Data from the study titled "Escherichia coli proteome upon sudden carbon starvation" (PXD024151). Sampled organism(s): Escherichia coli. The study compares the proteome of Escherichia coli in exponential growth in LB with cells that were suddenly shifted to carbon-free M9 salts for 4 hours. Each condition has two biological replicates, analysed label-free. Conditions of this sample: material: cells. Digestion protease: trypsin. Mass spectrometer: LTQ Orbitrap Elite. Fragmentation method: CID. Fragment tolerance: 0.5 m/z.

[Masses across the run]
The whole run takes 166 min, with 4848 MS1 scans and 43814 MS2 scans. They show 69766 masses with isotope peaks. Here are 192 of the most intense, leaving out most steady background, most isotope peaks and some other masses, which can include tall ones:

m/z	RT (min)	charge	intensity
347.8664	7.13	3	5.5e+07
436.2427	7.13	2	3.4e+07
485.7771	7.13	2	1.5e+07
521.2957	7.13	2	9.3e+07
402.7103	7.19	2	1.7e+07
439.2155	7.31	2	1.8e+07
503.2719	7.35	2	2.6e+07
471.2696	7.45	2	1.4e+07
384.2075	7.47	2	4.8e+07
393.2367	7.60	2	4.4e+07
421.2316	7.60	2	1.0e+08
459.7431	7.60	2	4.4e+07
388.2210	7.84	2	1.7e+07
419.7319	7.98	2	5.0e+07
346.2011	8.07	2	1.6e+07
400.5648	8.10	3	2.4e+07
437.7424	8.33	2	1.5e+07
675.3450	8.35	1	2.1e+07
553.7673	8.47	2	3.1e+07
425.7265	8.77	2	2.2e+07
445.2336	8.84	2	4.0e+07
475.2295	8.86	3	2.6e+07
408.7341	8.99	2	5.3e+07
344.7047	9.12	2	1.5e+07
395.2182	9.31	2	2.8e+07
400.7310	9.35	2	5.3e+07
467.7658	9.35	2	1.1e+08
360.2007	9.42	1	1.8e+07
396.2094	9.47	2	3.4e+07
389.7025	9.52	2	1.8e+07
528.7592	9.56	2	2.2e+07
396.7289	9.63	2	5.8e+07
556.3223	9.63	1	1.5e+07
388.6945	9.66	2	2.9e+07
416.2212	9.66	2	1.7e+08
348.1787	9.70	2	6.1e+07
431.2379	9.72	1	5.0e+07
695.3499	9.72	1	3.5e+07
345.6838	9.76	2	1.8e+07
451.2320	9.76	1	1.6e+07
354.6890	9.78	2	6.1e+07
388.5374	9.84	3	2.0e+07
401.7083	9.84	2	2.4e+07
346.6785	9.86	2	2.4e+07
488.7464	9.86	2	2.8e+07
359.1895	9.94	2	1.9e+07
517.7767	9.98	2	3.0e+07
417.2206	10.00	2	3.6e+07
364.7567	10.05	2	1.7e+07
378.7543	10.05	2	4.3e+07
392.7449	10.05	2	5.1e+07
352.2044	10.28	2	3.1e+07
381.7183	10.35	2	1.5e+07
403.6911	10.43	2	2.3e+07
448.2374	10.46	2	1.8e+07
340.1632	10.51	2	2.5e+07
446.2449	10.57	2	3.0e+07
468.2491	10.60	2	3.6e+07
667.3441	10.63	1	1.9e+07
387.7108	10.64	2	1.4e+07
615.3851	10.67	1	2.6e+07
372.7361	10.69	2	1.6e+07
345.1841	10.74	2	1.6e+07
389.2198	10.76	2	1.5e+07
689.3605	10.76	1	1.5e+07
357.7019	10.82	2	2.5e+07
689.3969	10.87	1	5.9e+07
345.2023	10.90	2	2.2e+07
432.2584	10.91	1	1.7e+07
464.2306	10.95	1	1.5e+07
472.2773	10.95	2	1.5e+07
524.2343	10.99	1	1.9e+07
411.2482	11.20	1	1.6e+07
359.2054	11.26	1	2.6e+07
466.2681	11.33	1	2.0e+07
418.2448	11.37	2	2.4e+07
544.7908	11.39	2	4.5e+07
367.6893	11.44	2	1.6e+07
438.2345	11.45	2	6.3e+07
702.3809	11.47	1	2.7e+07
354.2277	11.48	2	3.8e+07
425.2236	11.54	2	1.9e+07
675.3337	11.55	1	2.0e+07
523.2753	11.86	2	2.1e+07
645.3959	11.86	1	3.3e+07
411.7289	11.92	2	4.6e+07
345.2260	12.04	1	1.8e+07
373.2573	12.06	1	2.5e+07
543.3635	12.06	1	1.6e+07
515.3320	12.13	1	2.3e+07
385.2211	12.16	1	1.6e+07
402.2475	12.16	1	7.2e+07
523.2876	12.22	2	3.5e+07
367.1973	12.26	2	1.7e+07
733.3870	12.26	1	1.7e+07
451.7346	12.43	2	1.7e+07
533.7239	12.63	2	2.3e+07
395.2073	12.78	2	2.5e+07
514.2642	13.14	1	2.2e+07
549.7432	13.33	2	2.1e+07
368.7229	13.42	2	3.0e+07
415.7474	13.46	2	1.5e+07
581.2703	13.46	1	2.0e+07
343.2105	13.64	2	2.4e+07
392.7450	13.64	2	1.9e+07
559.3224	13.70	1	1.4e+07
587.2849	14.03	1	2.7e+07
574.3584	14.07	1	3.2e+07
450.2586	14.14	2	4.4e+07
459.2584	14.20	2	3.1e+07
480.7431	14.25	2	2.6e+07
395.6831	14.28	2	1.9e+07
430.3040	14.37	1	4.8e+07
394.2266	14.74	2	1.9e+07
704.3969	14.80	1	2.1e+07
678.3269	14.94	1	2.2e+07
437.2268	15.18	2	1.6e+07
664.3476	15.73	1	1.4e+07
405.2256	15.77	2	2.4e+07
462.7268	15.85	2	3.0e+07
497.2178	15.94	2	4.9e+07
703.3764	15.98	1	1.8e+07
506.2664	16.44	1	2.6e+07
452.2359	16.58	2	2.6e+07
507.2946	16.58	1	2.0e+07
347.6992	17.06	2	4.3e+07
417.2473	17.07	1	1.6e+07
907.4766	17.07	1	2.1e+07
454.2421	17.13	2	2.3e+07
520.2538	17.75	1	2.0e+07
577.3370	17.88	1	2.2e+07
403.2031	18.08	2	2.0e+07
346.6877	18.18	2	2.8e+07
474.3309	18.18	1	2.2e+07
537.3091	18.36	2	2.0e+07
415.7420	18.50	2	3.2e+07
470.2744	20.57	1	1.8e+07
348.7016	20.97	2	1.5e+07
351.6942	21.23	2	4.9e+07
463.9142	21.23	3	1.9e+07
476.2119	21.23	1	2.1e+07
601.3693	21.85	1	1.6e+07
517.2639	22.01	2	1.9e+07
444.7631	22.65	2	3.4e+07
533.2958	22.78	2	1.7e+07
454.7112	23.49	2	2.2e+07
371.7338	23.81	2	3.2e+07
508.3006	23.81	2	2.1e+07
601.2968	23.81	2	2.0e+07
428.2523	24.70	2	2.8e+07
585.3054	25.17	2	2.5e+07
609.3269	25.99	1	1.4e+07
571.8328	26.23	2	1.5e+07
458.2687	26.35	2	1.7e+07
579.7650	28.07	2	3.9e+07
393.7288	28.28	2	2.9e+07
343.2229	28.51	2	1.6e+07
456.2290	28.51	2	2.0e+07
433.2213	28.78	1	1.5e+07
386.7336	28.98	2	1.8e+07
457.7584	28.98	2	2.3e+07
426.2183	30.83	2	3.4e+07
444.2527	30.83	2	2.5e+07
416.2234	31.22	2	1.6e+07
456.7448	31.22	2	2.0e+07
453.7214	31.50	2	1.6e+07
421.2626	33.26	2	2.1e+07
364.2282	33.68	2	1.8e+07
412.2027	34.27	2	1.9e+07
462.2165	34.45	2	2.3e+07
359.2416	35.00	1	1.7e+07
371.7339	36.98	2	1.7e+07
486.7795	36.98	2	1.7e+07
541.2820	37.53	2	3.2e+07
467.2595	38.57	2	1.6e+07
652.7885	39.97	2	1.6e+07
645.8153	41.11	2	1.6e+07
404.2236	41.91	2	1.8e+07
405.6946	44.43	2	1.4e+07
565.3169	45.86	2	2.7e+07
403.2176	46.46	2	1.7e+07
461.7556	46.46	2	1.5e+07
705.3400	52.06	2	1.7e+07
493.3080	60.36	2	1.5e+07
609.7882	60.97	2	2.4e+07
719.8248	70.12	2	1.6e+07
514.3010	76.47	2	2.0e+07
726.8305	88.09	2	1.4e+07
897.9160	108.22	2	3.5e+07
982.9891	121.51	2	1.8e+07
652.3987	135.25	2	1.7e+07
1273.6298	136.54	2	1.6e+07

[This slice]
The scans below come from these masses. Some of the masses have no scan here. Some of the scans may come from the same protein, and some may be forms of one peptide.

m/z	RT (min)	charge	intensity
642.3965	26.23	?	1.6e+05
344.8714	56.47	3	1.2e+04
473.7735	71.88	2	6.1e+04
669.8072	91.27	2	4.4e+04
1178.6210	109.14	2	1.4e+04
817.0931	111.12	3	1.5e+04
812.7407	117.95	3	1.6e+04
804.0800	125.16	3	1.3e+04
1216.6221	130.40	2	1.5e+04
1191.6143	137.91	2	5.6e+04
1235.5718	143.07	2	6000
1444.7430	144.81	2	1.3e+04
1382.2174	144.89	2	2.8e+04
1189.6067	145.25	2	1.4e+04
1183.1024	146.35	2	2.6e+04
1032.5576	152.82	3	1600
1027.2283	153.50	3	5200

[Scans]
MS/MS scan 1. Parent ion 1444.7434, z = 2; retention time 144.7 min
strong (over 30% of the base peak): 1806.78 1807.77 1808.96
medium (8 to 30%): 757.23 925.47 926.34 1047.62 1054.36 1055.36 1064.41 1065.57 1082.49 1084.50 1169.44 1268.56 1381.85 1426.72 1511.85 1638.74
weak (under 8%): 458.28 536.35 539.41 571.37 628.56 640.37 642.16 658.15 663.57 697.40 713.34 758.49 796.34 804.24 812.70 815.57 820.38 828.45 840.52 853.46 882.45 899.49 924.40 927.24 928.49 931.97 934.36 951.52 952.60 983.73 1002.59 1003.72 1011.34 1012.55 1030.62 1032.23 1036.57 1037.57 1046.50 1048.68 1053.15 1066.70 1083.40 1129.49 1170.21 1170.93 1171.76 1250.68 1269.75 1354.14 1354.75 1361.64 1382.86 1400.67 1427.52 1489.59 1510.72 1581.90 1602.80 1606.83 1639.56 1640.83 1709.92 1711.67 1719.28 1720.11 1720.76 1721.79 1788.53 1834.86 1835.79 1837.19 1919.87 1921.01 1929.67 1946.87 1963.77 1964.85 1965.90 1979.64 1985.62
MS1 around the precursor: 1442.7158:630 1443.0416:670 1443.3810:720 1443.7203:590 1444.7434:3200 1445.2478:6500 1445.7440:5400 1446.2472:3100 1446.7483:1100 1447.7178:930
Possible sequences:
1. NGVTLNDGPTLPAGAELVDEPAWLWPR	99%
From: Ribosomal large subunit pseudouridine synthase E (rluE, Q8X724)
Ion assignments: {"y16": 1806.78, "y16 isotope": 1807.77, "y7": 925.47, "y9": 1169.44, "y8": 1054.36, "y7 isotope": 926.34, "b11-H2O": 1064.41, "y10": 1268.56, "b11": 1082.49, "y5": 757.23, "y11": 1381.85, "y8 isotope": 1055.36, "y14": 1638.74, "y10 isotope": 1269.75, "y12": 1510.72, "y14 isotope": 1639.56, "b20-NH3": 1946.87, "y11 isotope": 1382.86, "b11 isotope": 1083.40, "y6": 828.45, "y17 isotope": 1921.01, "y3": 458.28, "b19": 1834.86, "b17-H2O": 1602.80, "b15-NH3": 1361.64, "y17": 1919.87, "b20": 1963.77, "b16-H2O": 1489.59, "y15": 1709.92}

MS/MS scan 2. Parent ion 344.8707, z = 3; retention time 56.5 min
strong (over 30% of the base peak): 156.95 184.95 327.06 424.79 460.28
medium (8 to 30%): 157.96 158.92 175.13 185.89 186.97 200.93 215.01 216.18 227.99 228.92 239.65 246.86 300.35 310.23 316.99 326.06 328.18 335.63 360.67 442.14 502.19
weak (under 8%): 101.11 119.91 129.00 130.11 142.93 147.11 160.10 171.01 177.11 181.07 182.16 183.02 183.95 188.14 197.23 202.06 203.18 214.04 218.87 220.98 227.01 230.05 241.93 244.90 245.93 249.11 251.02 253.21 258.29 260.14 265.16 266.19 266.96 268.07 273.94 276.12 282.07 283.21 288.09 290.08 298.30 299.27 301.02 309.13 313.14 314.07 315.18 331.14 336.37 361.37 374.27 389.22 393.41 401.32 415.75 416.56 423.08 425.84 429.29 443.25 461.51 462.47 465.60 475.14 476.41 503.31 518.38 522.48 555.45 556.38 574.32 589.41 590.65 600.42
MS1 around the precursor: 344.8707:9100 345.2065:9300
Possible sequences:
1. LAQLEFRR	99%
From: Peptide chain release factor 2 (prfB, P66024)
Ion assignments: {"y6++": 424.79, "b2": 184.95, "y7++ or y3-H2O": 460.28, "y1": 175.13, "y3++": 239.65, "y5++": 360.67, "b5": 555.45, "y2": 331.14}

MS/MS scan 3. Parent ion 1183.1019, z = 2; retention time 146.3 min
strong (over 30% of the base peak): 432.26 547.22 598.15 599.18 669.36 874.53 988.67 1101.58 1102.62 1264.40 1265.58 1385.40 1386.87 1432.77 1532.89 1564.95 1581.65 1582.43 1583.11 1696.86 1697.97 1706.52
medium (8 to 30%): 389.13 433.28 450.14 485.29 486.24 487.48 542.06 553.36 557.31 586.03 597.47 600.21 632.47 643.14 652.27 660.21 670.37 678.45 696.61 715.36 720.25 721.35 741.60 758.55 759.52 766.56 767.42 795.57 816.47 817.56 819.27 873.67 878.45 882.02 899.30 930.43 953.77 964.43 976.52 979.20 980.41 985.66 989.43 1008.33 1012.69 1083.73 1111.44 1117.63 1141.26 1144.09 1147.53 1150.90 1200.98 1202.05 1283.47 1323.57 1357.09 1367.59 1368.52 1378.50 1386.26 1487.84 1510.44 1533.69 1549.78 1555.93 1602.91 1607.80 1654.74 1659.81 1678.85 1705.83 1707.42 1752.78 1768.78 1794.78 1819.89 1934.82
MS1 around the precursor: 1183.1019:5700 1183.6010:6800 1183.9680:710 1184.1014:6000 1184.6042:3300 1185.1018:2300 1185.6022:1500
Possible sequences:
1. [Gln->pyro-Glu]-QVC[Carbamidomethyl]NLADPVGQVIDGGVLDSGLR	99%
From: Gamma-glutamyl phosphate reductase (proA, P07004)
Ion assignments: {"b5": 598.15, "b6": 669.36, "y10": 988.67, "b12": 1264.40, "y14": 1385.40, "y11": 1101.58, "y16": 1581.65, "b12 isotope": 1265.58, "y4": 432.26, "b5 isotope": 599.18, "y5": 547.22, "y17": 1696.86, "y11 isotope": 1102.62, "b4": 485.29, "b17": 1705.83, "b9": 980.41, "b6 isotope": 670.37, "y9": 873.67, "y6": 660.21, "y4 isotope": 433.28, "b6-NH3": 652.27, "y17-H2O": 1678.85, "y8": 816.47, "b4 isotope": 486.24, "y14 isotope": 1386.26, "b15": 1549.78, "b11-H2O": 1147.53}

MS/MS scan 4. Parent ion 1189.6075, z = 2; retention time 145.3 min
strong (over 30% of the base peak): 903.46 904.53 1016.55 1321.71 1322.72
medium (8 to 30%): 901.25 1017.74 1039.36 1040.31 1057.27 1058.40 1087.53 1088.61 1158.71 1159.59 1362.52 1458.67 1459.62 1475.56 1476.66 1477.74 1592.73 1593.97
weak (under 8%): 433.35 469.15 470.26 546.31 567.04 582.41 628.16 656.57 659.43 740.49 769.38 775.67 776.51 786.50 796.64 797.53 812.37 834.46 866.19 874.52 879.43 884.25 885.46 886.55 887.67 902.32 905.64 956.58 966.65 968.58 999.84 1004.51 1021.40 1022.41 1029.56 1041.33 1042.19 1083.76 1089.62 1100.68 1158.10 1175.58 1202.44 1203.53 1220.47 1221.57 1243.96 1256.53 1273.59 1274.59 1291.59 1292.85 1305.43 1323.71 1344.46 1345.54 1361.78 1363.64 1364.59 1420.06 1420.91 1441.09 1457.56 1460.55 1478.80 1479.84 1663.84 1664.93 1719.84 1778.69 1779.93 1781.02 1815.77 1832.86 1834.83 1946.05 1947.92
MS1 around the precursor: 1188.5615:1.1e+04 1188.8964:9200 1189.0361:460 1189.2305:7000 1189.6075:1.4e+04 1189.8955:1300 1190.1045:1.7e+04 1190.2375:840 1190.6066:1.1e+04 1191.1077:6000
Possible sequences:
1. GGLENEDADGVYAALPFLIANTK	99%
From: Glutamate synthase [NADPH] small chain (gltD, P09832)
Ion assignments: {"y8": 903.46, "y12": 1321.71, "y8 isotope": 904.53, "y12 isotope": 1322.72, "y9": 1016.55, "b15": 1475.56, "y10": 1087.53, "y11": 1158.71, "b11": 1057.27, "y10 isotope": 1088.61, "y14": 1477.74, "b15 isotope": 1476.66, "b15-NH3": 1458.67, "y11 isotope": 1159.59, "b11-H2O": 1039.36, "b9": 901.25, "b11 isotope": 1058.40, "b14": 1362.52, "y9 isotope": 1017.74, "y15": 1592.73, "b15-NH3 isotope": 1459.62, "b9 isotope": 902.32, "y14 isotope": 1478.80, "b13": 1291.59, "b14-NH3": 1345.54, "y6": 659.43, "y5": 546.31, "y8-H2O": 885.46, "b14 isotope": 1363.64, "y16": 1663.84, "b15-H2O": 1457.56, "b12-H2O": 1202.44, "b14-H2O": 1344.46, "b12": 1220.47, "b18": 1832.86, "b9-NH3": 884.25, "b17": 1719.84, "b18-NH3": 1815.77}

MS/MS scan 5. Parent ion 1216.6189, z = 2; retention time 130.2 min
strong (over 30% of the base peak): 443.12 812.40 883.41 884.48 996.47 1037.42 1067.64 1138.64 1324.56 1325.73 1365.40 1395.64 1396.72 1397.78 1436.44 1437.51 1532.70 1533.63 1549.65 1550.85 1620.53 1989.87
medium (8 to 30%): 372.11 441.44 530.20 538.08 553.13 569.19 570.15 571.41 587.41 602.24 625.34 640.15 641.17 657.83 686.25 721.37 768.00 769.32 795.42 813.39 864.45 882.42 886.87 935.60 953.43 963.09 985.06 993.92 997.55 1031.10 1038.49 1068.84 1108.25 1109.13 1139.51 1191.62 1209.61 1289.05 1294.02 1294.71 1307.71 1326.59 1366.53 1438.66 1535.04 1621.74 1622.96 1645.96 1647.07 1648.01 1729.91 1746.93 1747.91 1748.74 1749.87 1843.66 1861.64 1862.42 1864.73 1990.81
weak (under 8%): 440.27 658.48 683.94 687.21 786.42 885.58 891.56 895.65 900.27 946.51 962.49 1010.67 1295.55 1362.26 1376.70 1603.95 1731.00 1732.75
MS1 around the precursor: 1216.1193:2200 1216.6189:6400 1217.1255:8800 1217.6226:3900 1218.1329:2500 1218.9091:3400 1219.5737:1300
Possible sequences:
1. [Gln->pyro-Glu]-QMAESGVTLHADAAALAQLQAGPAK	99%
From: Gamma-glutamyl phosphate reductase (proA, P07004)
Ion assignments: {"y16": 1532.70, "y16 isotope": 1533.63, "y15": 1395.64, "y9": 883.41, "y11": 1067.64, "y12": 1138.64, "b15 isotope": 1437.51, "b10": 1037.42, "y15 isotope": 1396.72, "b15": 1436.44, "y8": 812.40, "y10": 996.47, "b14": 1365.40, "y14": 1324.56, "y21 or b20": 1989.87, "y5 or b4": 443.12, "b17": 1620.53, "b16": 1549.65, "y14 isotope": 1325.73, "b11": 1108.25, "b14 isotope": 1366.53, "y4": 372.11, "y17": 1645.96, "b19": 1861.64, "y11 isotope": 1068.84, "b11 isotope": 1109.13, "b10 isotope": 1038.49, "y13": 1209.61, "y18": 1746.93, "b9-H2O": 882.42, "b6-NH3": 570.15, "b8-H2O": 769.32, "b5": 530.20, "y10 isotope": 997.55, "y6": 571.41, "y12 isotope": 1139.51, "y8 isotope": 813.39, "b6-H2O": 569.19, "b7": 686.25, "b21++": 1031.10, "y18-NH3": 1729.91, "y8-NH3": 795.42, "y17 isotope": 1647.07, "b19-H2O": 1843.66, "y6-H2O": 553.13, "y18-NH3 isotope": 1731.00, "b7 isotope": 687.21, "b9": 900.27}

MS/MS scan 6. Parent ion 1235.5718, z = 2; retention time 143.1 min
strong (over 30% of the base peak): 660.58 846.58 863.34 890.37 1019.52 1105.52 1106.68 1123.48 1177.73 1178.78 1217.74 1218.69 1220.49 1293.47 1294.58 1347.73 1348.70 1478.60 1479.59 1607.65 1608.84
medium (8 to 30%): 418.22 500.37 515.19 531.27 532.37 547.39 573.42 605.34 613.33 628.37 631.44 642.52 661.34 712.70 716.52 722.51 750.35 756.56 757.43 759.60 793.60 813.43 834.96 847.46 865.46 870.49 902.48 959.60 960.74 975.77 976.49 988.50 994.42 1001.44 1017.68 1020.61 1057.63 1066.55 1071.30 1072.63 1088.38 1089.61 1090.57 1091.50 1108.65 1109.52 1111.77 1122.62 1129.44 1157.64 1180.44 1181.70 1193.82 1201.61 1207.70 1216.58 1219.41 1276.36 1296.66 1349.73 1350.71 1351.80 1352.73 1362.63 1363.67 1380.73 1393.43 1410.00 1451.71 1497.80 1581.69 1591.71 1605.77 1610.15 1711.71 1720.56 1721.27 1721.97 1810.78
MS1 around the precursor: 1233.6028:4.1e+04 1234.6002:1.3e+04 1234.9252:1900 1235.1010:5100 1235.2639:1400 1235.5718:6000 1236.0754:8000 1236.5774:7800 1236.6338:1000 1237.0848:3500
Possible sequences:
1. FANEC[Carbamidomethyl]QIEMLGSAEMVELAEAK	99%
From: Glutamate racemase (murI, P63633)
Ion assignments: {"y15": 1607.65, "y11": 1177.73, "y13": 1347.73, "y15 isotope": 1608.84, "y14": 1478.60, "y9": 1019.52, "y8": 890.37, "y14 isotope": 1479.59, "y6": 660.58, "b7": 863.34, "b11": 1293.47, "y13 isotope": 1348.70, "y11 isotope": 1178.78, "b9-H2O": 1105.52, "b9": 1123.48, "b10-NH3": 1219.41, "y5": 531.27, "y9 isotope": 1020.61, "b16": 1810.78, "y12-H2O": 1216.58, "y4": 418.22, "b15": 1711.71, "y10": 1090.57, "y7": 759.60, "b6": 750.35, "b12": 1380.73, "b13": 1451.71, "y9-H2O": 1001.44, "b12-H2O": 1362.63}

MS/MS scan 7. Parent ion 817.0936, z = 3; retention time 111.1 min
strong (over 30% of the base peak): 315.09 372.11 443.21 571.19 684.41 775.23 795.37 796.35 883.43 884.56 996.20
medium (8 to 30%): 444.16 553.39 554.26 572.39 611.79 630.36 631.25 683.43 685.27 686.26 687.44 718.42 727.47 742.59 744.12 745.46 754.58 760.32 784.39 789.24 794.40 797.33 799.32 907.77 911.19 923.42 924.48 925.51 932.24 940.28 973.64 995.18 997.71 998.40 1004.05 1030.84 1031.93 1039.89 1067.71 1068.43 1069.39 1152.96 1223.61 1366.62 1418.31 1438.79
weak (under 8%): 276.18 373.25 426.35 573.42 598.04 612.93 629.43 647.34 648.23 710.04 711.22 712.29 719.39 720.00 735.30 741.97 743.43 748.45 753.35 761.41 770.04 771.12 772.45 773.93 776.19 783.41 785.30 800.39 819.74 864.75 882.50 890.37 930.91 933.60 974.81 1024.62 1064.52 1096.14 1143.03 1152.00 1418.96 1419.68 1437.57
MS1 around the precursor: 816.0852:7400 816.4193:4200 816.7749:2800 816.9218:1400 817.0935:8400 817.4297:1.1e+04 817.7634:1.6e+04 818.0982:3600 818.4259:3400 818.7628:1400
Compared with scan 5, this peptide measures about 17.04 Da heavier. Recurring here: scan 5's y4, y6 and y9. Shifted by that mass, divided by the ion's charge: scan 5's b21++ to 1039.89.
Possible sequences:
1. QMAESGVTLHADAAALAQLQAGPAK	99%
From: Gamma-glutamyl phosphate reductase (proA, P07004)
Ion assignments: {"y9": 883.43, "y6": 571.19, "y5": 443.21, "y9 isotope": 884.56, "y8-NH3": 795.37, "y4": 372.11, "y3": 315.09, "y7": 684.41, "b19++": 940.28, "b22++": 1068.43, "b20++": 1004.05, "b15++": 727.47, "b21++": 1039.89, "y5 isotope": 444.16, "y8-H2O": 794.40, "y6-NH3": 554.26, "b15-H2O++": 718.42, "b12-H2O++": 611.79, "y19++": 923.42, "y4 isotope": 373.25, "b19-H2O++": 930.91, "b24-H2O++": 1143.03}

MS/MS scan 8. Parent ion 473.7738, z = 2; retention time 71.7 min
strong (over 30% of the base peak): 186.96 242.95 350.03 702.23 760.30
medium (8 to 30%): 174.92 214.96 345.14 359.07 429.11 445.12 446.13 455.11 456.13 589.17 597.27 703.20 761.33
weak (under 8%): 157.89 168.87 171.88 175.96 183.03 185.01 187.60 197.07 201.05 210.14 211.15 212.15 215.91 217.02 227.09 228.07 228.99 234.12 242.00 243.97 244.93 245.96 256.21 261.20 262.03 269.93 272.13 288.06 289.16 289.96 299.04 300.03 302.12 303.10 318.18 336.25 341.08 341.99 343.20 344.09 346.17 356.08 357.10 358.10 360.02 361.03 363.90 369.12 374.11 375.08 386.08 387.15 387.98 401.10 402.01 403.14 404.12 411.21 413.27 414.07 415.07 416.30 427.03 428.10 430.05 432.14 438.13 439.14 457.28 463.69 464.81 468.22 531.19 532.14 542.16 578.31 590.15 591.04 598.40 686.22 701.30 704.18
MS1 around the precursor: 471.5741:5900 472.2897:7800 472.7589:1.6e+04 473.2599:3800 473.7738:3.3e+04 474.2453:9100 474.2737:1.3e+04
Possible sequences:
1. RLVVEYPA	95%
From: tRNA pseudouridine synthase B (truB, P60342)
Ion assignments: {"b6": 760.30, "y2": 186.96, "y3": 350.03, "b5": 597.27, "b6 isotope": 761.33, "b7++": 429.11, "b4": 468.22, "b3": 369.12, "b5 isotope": 598.40}

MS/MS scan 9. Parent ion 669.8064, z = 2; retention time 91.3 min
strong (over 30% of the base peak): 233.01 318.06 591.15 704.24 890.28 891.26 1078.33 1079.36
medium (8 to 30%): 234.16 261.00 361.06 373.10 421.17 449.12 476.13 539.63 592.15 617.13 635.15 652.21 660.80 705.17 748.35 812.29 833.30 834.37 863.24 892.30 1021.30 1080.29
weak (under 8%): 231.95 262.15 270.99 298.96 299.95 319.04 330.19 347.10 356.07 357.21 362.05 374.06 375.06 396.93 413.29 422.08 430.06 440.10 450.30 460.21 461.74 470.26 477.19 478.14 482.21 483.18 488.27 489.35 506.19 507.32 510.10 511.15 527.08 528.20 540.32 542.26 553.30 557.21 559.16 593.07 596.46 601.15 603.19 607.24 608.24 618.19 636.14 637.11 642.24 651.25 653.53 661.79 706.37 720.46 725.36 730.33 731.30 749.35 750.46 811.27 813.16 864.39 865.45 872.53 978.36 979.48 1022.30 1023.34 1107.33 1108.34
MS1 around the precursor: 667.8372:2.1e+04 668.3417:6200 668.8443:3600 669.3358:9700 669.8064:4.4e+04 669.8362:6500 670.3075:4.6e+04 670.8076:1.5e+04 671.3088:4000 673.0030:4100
Possible sequences:
1. FIGMGEIDDEGR	99%
From: tRNA pseudouridine synthase B (truB, P60342)
Ion assignments: {"y10": 1078.33, "y8": 890.28, "a2": 233.01, "y10 isotope": 1079.36, "y5": 591.15, "y6": 704.24, "b3": 318.06, "y8 isotope": 891.26, "b2": 261.00, "y3": 361.06, "y4": 476.13, "y7": 833.30, "y9": 1021.30, "a4": 421.17, "y10++": 539.63, "y5 isotope": 592.15, "precursor-H2O++": 660.80, "b6": 635.15, "y6 isotope": 705.17, "b7": 748.35, "b6-H2O": 617.13, "b4": 449.12, "y7 isotope": 834.37, "b8": 863.24, "y9 isotope": 1022.30, "y2": 231.95, "b5": 506.19, "a6": 607.24, "b9": 978.36, "b4 isotope": 450.30, "b6-H2O isotope": 618.19, "a5": 478.14, "b5 isotope": 507.32, "b7 isotope": 749.35, "b7-H2O": 730.33, "b10": 1107.33, "b9 isotope": 979.48, "y4 isotope": 477.19, "b8 isotope": 864.39, "b10 isotope": 1108.34, "y3 isotope": 362.05}

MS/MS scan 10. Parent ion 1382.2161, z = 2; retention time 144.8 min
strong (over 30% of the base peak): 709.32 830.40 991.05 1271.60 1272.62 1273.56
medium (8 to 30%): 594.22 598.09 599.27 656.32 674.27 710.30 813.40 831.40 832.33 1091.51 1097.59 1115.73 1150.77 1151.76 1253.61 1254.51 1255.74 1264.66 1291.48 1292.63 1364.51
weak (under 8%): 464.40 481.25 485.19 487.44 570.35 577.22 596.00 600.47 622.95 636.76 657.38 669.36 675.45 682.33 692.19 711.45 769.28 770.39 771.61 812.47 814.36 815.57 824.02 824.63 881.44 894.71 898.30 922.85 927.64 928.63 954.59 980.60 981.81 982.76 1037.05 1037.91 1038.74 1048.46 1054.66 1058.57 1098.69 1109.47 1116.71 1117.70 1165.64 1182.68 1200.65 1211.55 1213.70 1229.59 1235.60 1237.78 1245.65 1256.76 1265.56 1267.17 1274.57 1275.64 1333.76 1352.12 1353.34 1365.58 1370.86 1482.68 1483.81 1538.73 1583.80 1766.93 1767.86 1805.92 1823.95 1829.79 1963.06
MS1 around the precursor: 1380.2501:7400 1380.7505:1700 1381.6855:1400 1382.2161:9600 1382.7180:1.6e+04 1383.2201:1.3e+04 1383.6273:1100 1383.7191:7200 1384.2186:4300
Against scan 3, this peptide measures about 398.23 Da heavier. Recurring here: that scan's b4, b5 and b12. Shifted by that mass: scan 3's y4 to 830.40 (y7 here), y6 to 1058.57 (y9 here), y9 to 1271.60 (y12 here).
Possible sequences:
1. [Gln->pyro-Glu]-QVC[Carbamidomethyl]NLADPVGQVIDGGVLDSGLRLER	90%
From: Gamma-glutamyl phosphate reductase (proA, P07004)
Ion assignments: {"y12": 1271.60, "y7": 830.40, "y12 isotope": 1272.62, "y7 isotope": 831.40, "y12-H2O": 1253.61, "b5": 598.09, "y12-H2O isotope": 1254.51, "y7-NH3": 813.40, "b12": 1264.66, "y7-NH3 isotope": 814.36, "b12 isotope": 1265.56, "y7-H2O": 812.47, "y14-NH3": 1482.68, "b4": 485.19, "y17-NH3": 1766.93, "y19-NH3": 1963.06, "y9": 1058.57, "b8": 881.44, "y14-NH3 isotope": 1483.81}

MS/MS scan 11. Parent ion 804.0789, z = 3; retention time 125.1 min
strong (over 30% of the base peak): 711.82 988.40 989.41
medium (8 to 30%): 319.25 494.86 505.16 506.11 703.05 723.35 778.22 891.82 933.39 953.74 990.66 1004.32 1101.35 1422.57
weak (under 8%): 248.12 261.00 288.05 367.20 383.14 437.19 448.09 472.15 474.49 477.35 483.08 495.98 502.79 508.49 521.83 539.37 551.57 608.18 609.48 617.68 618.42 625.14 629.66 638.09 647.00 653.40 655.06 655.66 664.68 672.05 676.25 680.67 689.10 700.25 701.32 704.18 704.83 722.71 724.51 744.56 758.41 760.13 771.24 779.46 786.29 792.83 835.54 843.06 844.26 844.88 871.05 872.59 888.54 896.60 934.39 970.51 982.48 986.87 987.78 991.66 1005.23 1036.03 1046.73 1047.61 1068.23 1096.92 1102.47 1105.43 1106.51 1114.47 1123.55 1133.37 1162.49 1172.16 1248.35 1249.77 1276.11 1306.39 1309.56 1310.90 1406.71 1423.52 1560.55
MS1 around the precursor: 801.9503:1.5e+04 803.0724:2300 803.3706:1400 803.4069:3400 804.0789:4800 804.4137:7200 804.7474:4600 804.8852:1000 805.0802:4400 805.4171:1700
Possible sequences:
1. AGHTGALDPLATGM[Oxidation]LPIC[Carbamidomethyl]LGEATK	99%
From: tRNA pseudouridine synthase B (truB, P60342)
Ion assignments: {"y9": 988.40, "y9 isotope": 989.41, "b15++": 711.82, "y7": 778.22, "y5": 505.16, "b8": 723.35, "y9++": 494.86, "y10": 1101.35, "b15-H2O++": 703.05, "b10": 933.39, "b19++": 953.74, "b15": 1422.57, "b11": 1004.32, "y3": 319.25, "y4": 448.09, "b15 isotope": 1423.52, "b12": 1105.43, "y10 isotope": 1102.47, "b11 isotope": 1005.23, "y13": 1406.71, "b13": 1162.49, "b8 isotope": 724.51, "b10 isotope": 934.39, "b4": 367.20, "b14": 1309.56, "b7": 608.18, "y12++": 653.40}

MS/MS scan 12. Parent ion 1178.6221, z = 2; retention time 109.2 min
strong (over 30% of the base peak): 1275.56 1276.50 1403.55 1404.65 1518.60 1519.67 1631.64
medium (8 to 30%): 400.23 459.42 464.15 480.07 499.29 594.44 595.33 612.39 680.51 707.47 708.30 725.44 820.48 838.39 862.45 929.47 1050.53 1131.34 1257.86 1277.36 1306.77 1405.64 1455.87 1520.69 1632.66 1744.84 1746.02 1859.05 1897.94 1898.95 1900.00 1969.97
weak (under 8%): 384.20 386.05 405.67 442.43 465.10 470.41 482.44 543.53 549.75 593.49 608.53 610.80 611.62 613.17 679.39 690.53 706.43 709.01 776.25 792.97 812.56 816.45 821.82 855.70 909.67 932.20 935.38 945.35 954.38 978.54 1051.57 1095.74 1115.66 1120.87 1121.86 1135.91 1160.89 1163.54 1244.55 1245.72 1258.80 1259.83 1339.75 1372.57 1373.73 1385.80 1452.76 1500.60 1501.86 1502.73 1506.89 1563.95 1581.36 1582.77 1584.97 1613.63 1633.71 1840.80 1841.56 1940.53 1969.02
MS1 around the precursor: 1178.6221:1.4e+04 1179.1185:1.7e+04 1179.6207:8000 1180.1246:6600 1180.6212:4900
Possible sequences:
1. DINGVLLLDKPQGMSSNDALQK	99%
From: tRNA pseudouridine synthase B (truB, P60342)
Ion assignments: {"y12": 1275.56, "y13": 1403.55, "y12 isotope": 1276.50, "y14": 1518.60, "y14 isotope": 1519.67, "y13 isotope": 1404.65, "y15": 1631.64, "y10": 1050.53, "b6": 612.39, "b8": 838.39, "y15 isotope": 1632.66, "b7": 725.44, "y4": 459.42, "y16": 1744.84, "b8-H2O": 820.48, "b6-NH3": 595.33, "b12": 1306.77, "b7-NH3": 708.30, "b5": 499.29, "y8": 862.45, "y16 isotope": 1746.02, "b18": 1897.94, "b6-H2O": 594.44, "y17++": 929.47, "b19 isotope": 1969.97, "b7-H2O": 707.47, "b4": 400.23, "b19": 1969.02, "y10 isotope": 1051.57, "b5-NH3": 482.44, "b15-H2O": 1563.95, "y13-H2O": 1385.80, "y14-H2O": 1500.60, "y15++": 816.45, "y14-NH3": 1501.86}

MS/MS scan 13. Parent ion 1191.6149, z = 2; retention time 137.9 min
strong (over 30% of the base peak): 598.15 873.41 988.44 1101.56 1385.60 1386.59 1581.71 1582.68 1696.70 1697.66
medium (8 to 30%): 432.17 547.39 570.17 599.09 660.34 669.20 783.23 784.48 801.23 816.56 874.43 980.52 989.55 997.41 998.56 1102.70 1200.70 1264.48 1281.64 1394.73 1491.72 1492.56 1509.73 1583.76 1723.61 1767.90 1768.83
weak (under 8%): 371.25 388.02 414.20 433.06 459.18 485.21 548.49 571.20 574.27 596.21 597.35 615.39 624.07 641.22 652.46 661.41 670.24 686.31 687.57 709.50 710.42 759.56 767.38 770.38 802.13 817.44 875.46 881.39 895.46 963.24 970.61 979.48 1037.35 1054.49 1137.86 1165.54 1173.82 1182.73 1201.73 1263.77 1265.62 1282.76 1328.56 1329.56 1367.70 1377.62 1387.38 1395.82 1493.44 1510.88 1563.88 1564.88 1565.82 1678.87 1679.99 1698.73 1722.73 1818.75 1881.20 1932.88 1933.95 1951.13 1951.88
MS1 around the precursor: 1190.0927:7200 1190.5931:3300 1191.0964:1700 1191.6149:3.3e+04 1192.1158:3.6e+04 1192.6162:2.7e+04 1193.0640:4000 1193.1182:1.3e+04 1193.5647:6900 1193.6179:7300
Relative to scan 3, this peptide measures about 17.03 Da heavier. Recurring here: scan 3's y6, y8, y9, y10, y11, y14, y16 and y17. Shifted by that mass: that scan's b5 to 615.39, b6 to 686.31, b9 to 997.41, b12 to 1281.64, b17 to 1722.73.
Possible sequences:
1. QVC[Carbamidomethyl]NLADPVGQVIDGGVLDSGLR	99%
From: Gamma-glutamyl phosphate reductase (proA, P07004)
Ion assignments: {"y16": 1581.71, "y14": 1385.60, "y9": 873.41, "y16 isotope": 1582.68, "y10": 988.44, "b5-NH3": 598.15, "y14 isotope": 1386.59, "y17 isotope": 1697.66, "y11": 1101.56, "y17": 1696.70, "b7-H2O": 783.23, "b6-NH3": 669.20, "y6": 660.34, "b7": 801.23, "y4": 432.17, "b14": 1509.73, "y18": 1767.90, "y9 isotope": 874.43, "b9": 997.41, "y5": 547.39, "y10 isotope": 989.55, "y11 isotope": 1102.70, "b13": 1394.73, "b5-NH3 isotope": 599.09, "b9-NH3": 980.52, "y18 isotope": 1768.83, "b7-NH3": 784.48, "y12": 1200.70, "b14-H2O": 1491.72, "b12": 1281.64, "b12-NH3": 1264.48, "b14-H2O isotope": 1492.56, "b9 isotope": 998.56, "y8": 816.56, "b17 isotope": 1723.61, "y13": 1328.56, "b13-NH3": 1377.62, "b17": 1722.73, "b12 isotope": 1282.76, "b7 isotope": 802.13, "b4-NH3": 485.21, "b11-NH3": 1165.54, "b12-NH3 isotope": 1265.62, "b3": 388.02, "b6-NH3 isotope": 670.24, "y16-H2O": 1563.88, "y7": 759.56, "b9-H2O": 979.48, "b6": 686.31, "b14 isotope": 1510.88, "b19-NH3": 1933.95, "b3-NH3": 371.25, "y13 isotope": 1329.56, "y4 isotope": 433.06, "b13 isotope": 1395.82, "y14-H2O": 1367.70, "y6 isotope": 661.41, "y8 isotope": 817.44, "b18-NH3": 1818.75, "b19-H2O": 1932.88, "b5-H2O": 597.35, "y12 isotope": 1201.73, "y17-H2O isotope": 1679.99, "y5 isotope": 548.49, "y17-H2O": 1678.87, "b8-NH3": 881.39, "b10-NH3": 1037.35, "b5": 615.39, "b10": 1054.49, "y4-H2O": 414.20}

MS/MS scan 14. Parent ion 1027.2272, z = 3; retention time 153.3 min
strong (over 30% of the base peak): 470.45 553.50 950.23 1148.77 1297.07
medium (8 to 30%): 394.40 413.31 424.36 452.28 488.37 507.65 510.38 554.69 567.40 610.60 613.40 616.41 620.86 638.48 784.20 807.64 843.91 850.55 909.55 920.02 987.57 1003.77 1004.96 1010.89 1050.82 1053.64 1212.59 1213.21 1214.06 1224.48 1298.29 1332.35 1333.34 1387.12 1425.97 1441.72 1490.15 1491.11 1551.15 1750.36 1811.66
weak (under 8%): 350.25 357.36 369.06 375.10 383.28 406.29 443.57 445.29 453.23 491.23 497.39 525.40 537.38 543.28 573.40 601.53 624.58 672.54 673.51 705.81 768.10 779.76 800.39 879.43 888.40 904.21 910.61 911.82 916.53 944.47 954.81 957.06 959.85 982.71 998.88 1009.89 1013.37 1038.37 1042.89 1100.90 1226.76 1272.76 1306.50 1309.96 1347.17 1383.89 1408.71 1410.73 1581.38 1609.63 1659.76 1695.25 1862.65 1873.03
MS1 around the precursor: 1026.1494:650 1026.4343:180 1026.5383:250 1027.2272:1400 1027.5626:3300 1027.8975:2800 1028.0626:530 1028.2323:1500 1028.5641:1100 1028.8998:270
Possible sequences:
1. TMPSAPAPDGLPSETQIAQSLAHLLPPVLK	90%
From: Acyl-CoA thioesterase 2 (tesB, P0AGG3)
Ion assignments: {"y25++": 1297.07, "y5": 553.50, "y28+++": 950.23, "b5-H2O": 470.45, "y9": 987.57, "y29++": 1490.15, "b5": 488.37, "y23++": 1212.59, "y26++": 1332.35, "b7-H2O": 638.48, "b6-H2O": 567.40, "b9-H2O": 850.55, "y13": 1387.12, "y5 isotope": 554.69, "y7": 779.76, "y8": 916.53, "y10": 1100.90}

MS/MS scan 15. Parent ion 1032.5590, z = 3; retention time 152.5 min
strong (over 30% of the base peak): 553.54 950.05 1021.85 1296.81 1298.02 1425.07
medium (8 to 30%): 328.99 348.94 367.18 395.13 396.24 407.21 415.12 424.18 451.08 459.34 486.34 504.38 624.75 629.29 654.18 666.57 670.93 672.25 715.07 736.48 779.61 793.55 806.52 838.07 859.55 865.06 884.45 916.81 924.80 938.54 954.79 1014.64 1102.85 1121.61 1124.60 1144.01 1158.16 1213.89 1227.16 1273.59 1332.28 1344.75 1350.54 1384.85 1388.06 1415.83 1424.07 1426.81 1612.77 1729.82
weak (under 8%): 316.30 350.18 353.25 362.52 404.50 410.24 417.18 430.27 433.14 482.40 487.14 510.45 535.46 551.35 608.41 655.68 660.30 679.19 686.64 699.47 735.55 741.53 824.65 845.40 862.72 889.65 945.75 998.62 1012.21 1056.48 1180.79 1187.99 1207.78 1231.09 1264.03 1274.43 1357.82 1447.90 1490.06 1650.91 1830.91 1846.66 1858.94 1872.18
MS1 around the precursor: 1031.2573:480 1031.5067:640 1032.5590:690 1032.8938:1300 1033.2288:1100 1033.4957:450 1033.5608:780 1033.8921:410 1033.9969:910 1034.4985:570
Relative to scan 14, the neutral mass is about 16.00 Da heavier. Shared peaks include scan 14's y5, y7, y8, y25++, y26++ and y28+++. Moved by the same mass: that scan's b5 to 504.38.
Possible sequences:
1. TM[Oxidation]PSAPAPDGLPSETQIAQSLAHLLPPVLK	90%
From: Acyl-CoA thioesterase 2 (tesB, P0AGG3)
Ion assignments: {"y25++": 1296.81, "y5": 553.54, "y28+++": 950.05, "y19++": 1021.85, "y16++ or y25+++": 865.06, "y26++": 1332.28, "b5": 504.38, "b5-H2O": 486.34, "b7": 672.25, "y7": 779.61, "b9": 884.45, "y8": 916.81, "y6": 666.57, "y5-H2O": 535.46, "b4": 433.14, "b20++": 998.62, "y11": 1187.99}

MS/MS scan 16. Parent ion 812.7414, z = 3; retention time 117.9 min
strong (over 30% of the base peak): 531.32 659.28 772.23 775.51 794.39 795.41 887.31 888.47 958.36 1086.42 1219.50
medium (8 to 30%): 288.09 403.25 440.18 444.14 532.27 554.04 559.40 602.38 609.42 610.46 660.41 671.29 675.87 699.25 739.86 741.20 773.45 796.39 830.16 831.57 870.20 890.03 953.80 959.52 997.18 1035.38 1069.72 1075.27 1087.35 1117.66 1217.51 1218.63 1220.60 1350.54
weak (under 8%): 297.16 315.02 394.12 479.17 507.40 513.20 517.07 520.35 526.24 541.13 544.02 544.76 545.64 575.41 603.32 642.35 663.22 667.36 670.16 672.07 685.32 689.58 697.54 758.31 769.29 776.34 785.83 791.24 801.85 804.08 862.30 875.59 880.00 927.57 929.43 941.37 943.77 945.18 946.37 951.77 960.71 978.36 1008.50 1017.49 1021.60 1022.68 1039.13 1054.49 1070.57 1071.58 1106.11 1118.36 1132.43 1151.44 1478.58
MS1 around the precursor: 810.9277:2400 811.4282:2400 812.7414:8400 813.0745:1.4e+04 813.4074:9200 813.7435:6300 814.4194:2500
Possible sequences:
1. TNIDPHGTAQALMQADLQQDLR	99%
From: Enterobactin synthase component F (entF, Q8XBV9)
Ion assignments: {"y7": 887.31, "y8": 958.36, "b15++": 775.51, "y5": 659.28, "y4": 531.32, "y7 isotope": 888.47, "y6": 772.23, "y9": 1086.42, "b12": 1219.50, "b4": 444.14, "b14++": 739.86, "y3": 403.25, "y8 isotope": 959.52, "b11++": 554.04, "b12++": 610.46, "b10": 1035.38, "y2": 288.09, "b13++": 675.87, "y18++": 997.18, "b20++": 1075.27, "b12 isotope": 1220.60, "y5 isotope": 660.41, "y20+++": 741.20, "b13": 1350.54, "y10": 1217.51, "b18++": 953.80, "y9 isotope": 1087.35, "y4 isotope": 532.27, "y10++": 609.42, "y16++": 880.00, "y19++": 1054.49, "b14": 1478.58, "b5": 541.13, "y8-NH3": 941.37}

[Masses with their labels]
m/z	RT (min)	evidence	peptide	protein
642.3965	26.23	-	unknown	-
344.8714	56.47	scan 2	LAQLEFRR	prfB
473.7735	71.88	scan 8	RLVVEYPA	truB
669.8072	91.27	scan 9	FIGMGEIDDEGR	truB
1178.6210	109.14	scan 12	DINGVLLLDKPQGMSSNDALQK	truB
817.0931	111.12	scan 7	QMAESGVTLHADAAALAQLQAGPAK	proA
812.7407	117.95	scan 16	TNIDPHGTAQALMQADLQQDLR	entF
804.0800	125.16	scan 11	AGHTGALDPLATGM[Oxidation]LPIC[Carbamidomethyl]LGEATK	truB
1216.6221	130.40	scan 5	[Gln->pyro-Glu]-QMAESGVTLHADAAALAQLQAGPAK	proA
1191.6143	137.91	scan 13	QVC[Carbamidomethyl]NLADPVGQVIDGGVLDSGLR	proA
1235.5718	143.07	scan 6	FANEC[Carbamidomethyl]QIEMLGSAEMVELAEAK	murI
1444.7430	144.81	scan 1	NGVTLNDGPTLPAGAELVDEPAWLWPR	rluE
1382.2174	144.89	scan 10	[Gln->pyro-Glu]-QVC[Carbamidomethyl]NLADPVGQVIDGGVLDSGLRLER	proA
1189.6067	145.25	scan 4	GGLENEDADGVYAALPFLIANTK	gltD
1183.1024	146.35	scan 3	[Gln->pyro-Glu]-QVC[Carbamidomethyl]NLADPVGQVIDGGVLDSGLR	proA
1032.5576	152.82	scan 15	TM[Oxidation]PSAPAPDGLPSETQIAQSLAHLLPPVLK	tesB
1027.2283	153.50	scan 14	TMPSAPAPDGLPSETQIAQSLAHLLPPVLK	tesB

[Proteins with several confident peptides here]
- Scans 3, 5, 7, 10 and 13: 3 peptides of Gamma-glutamyl phosphate reductase (proA, P07004). These scans cover residues 82-107 and 276-300 of its 417 residues.
- Scans 8, 9, 11 and 12: 4 peptides of tRNA pseudouridine synthase B (truB, P60342). These scans cover residues 10-31, 41-64, 291-302 and 307-314 of its 314 residues.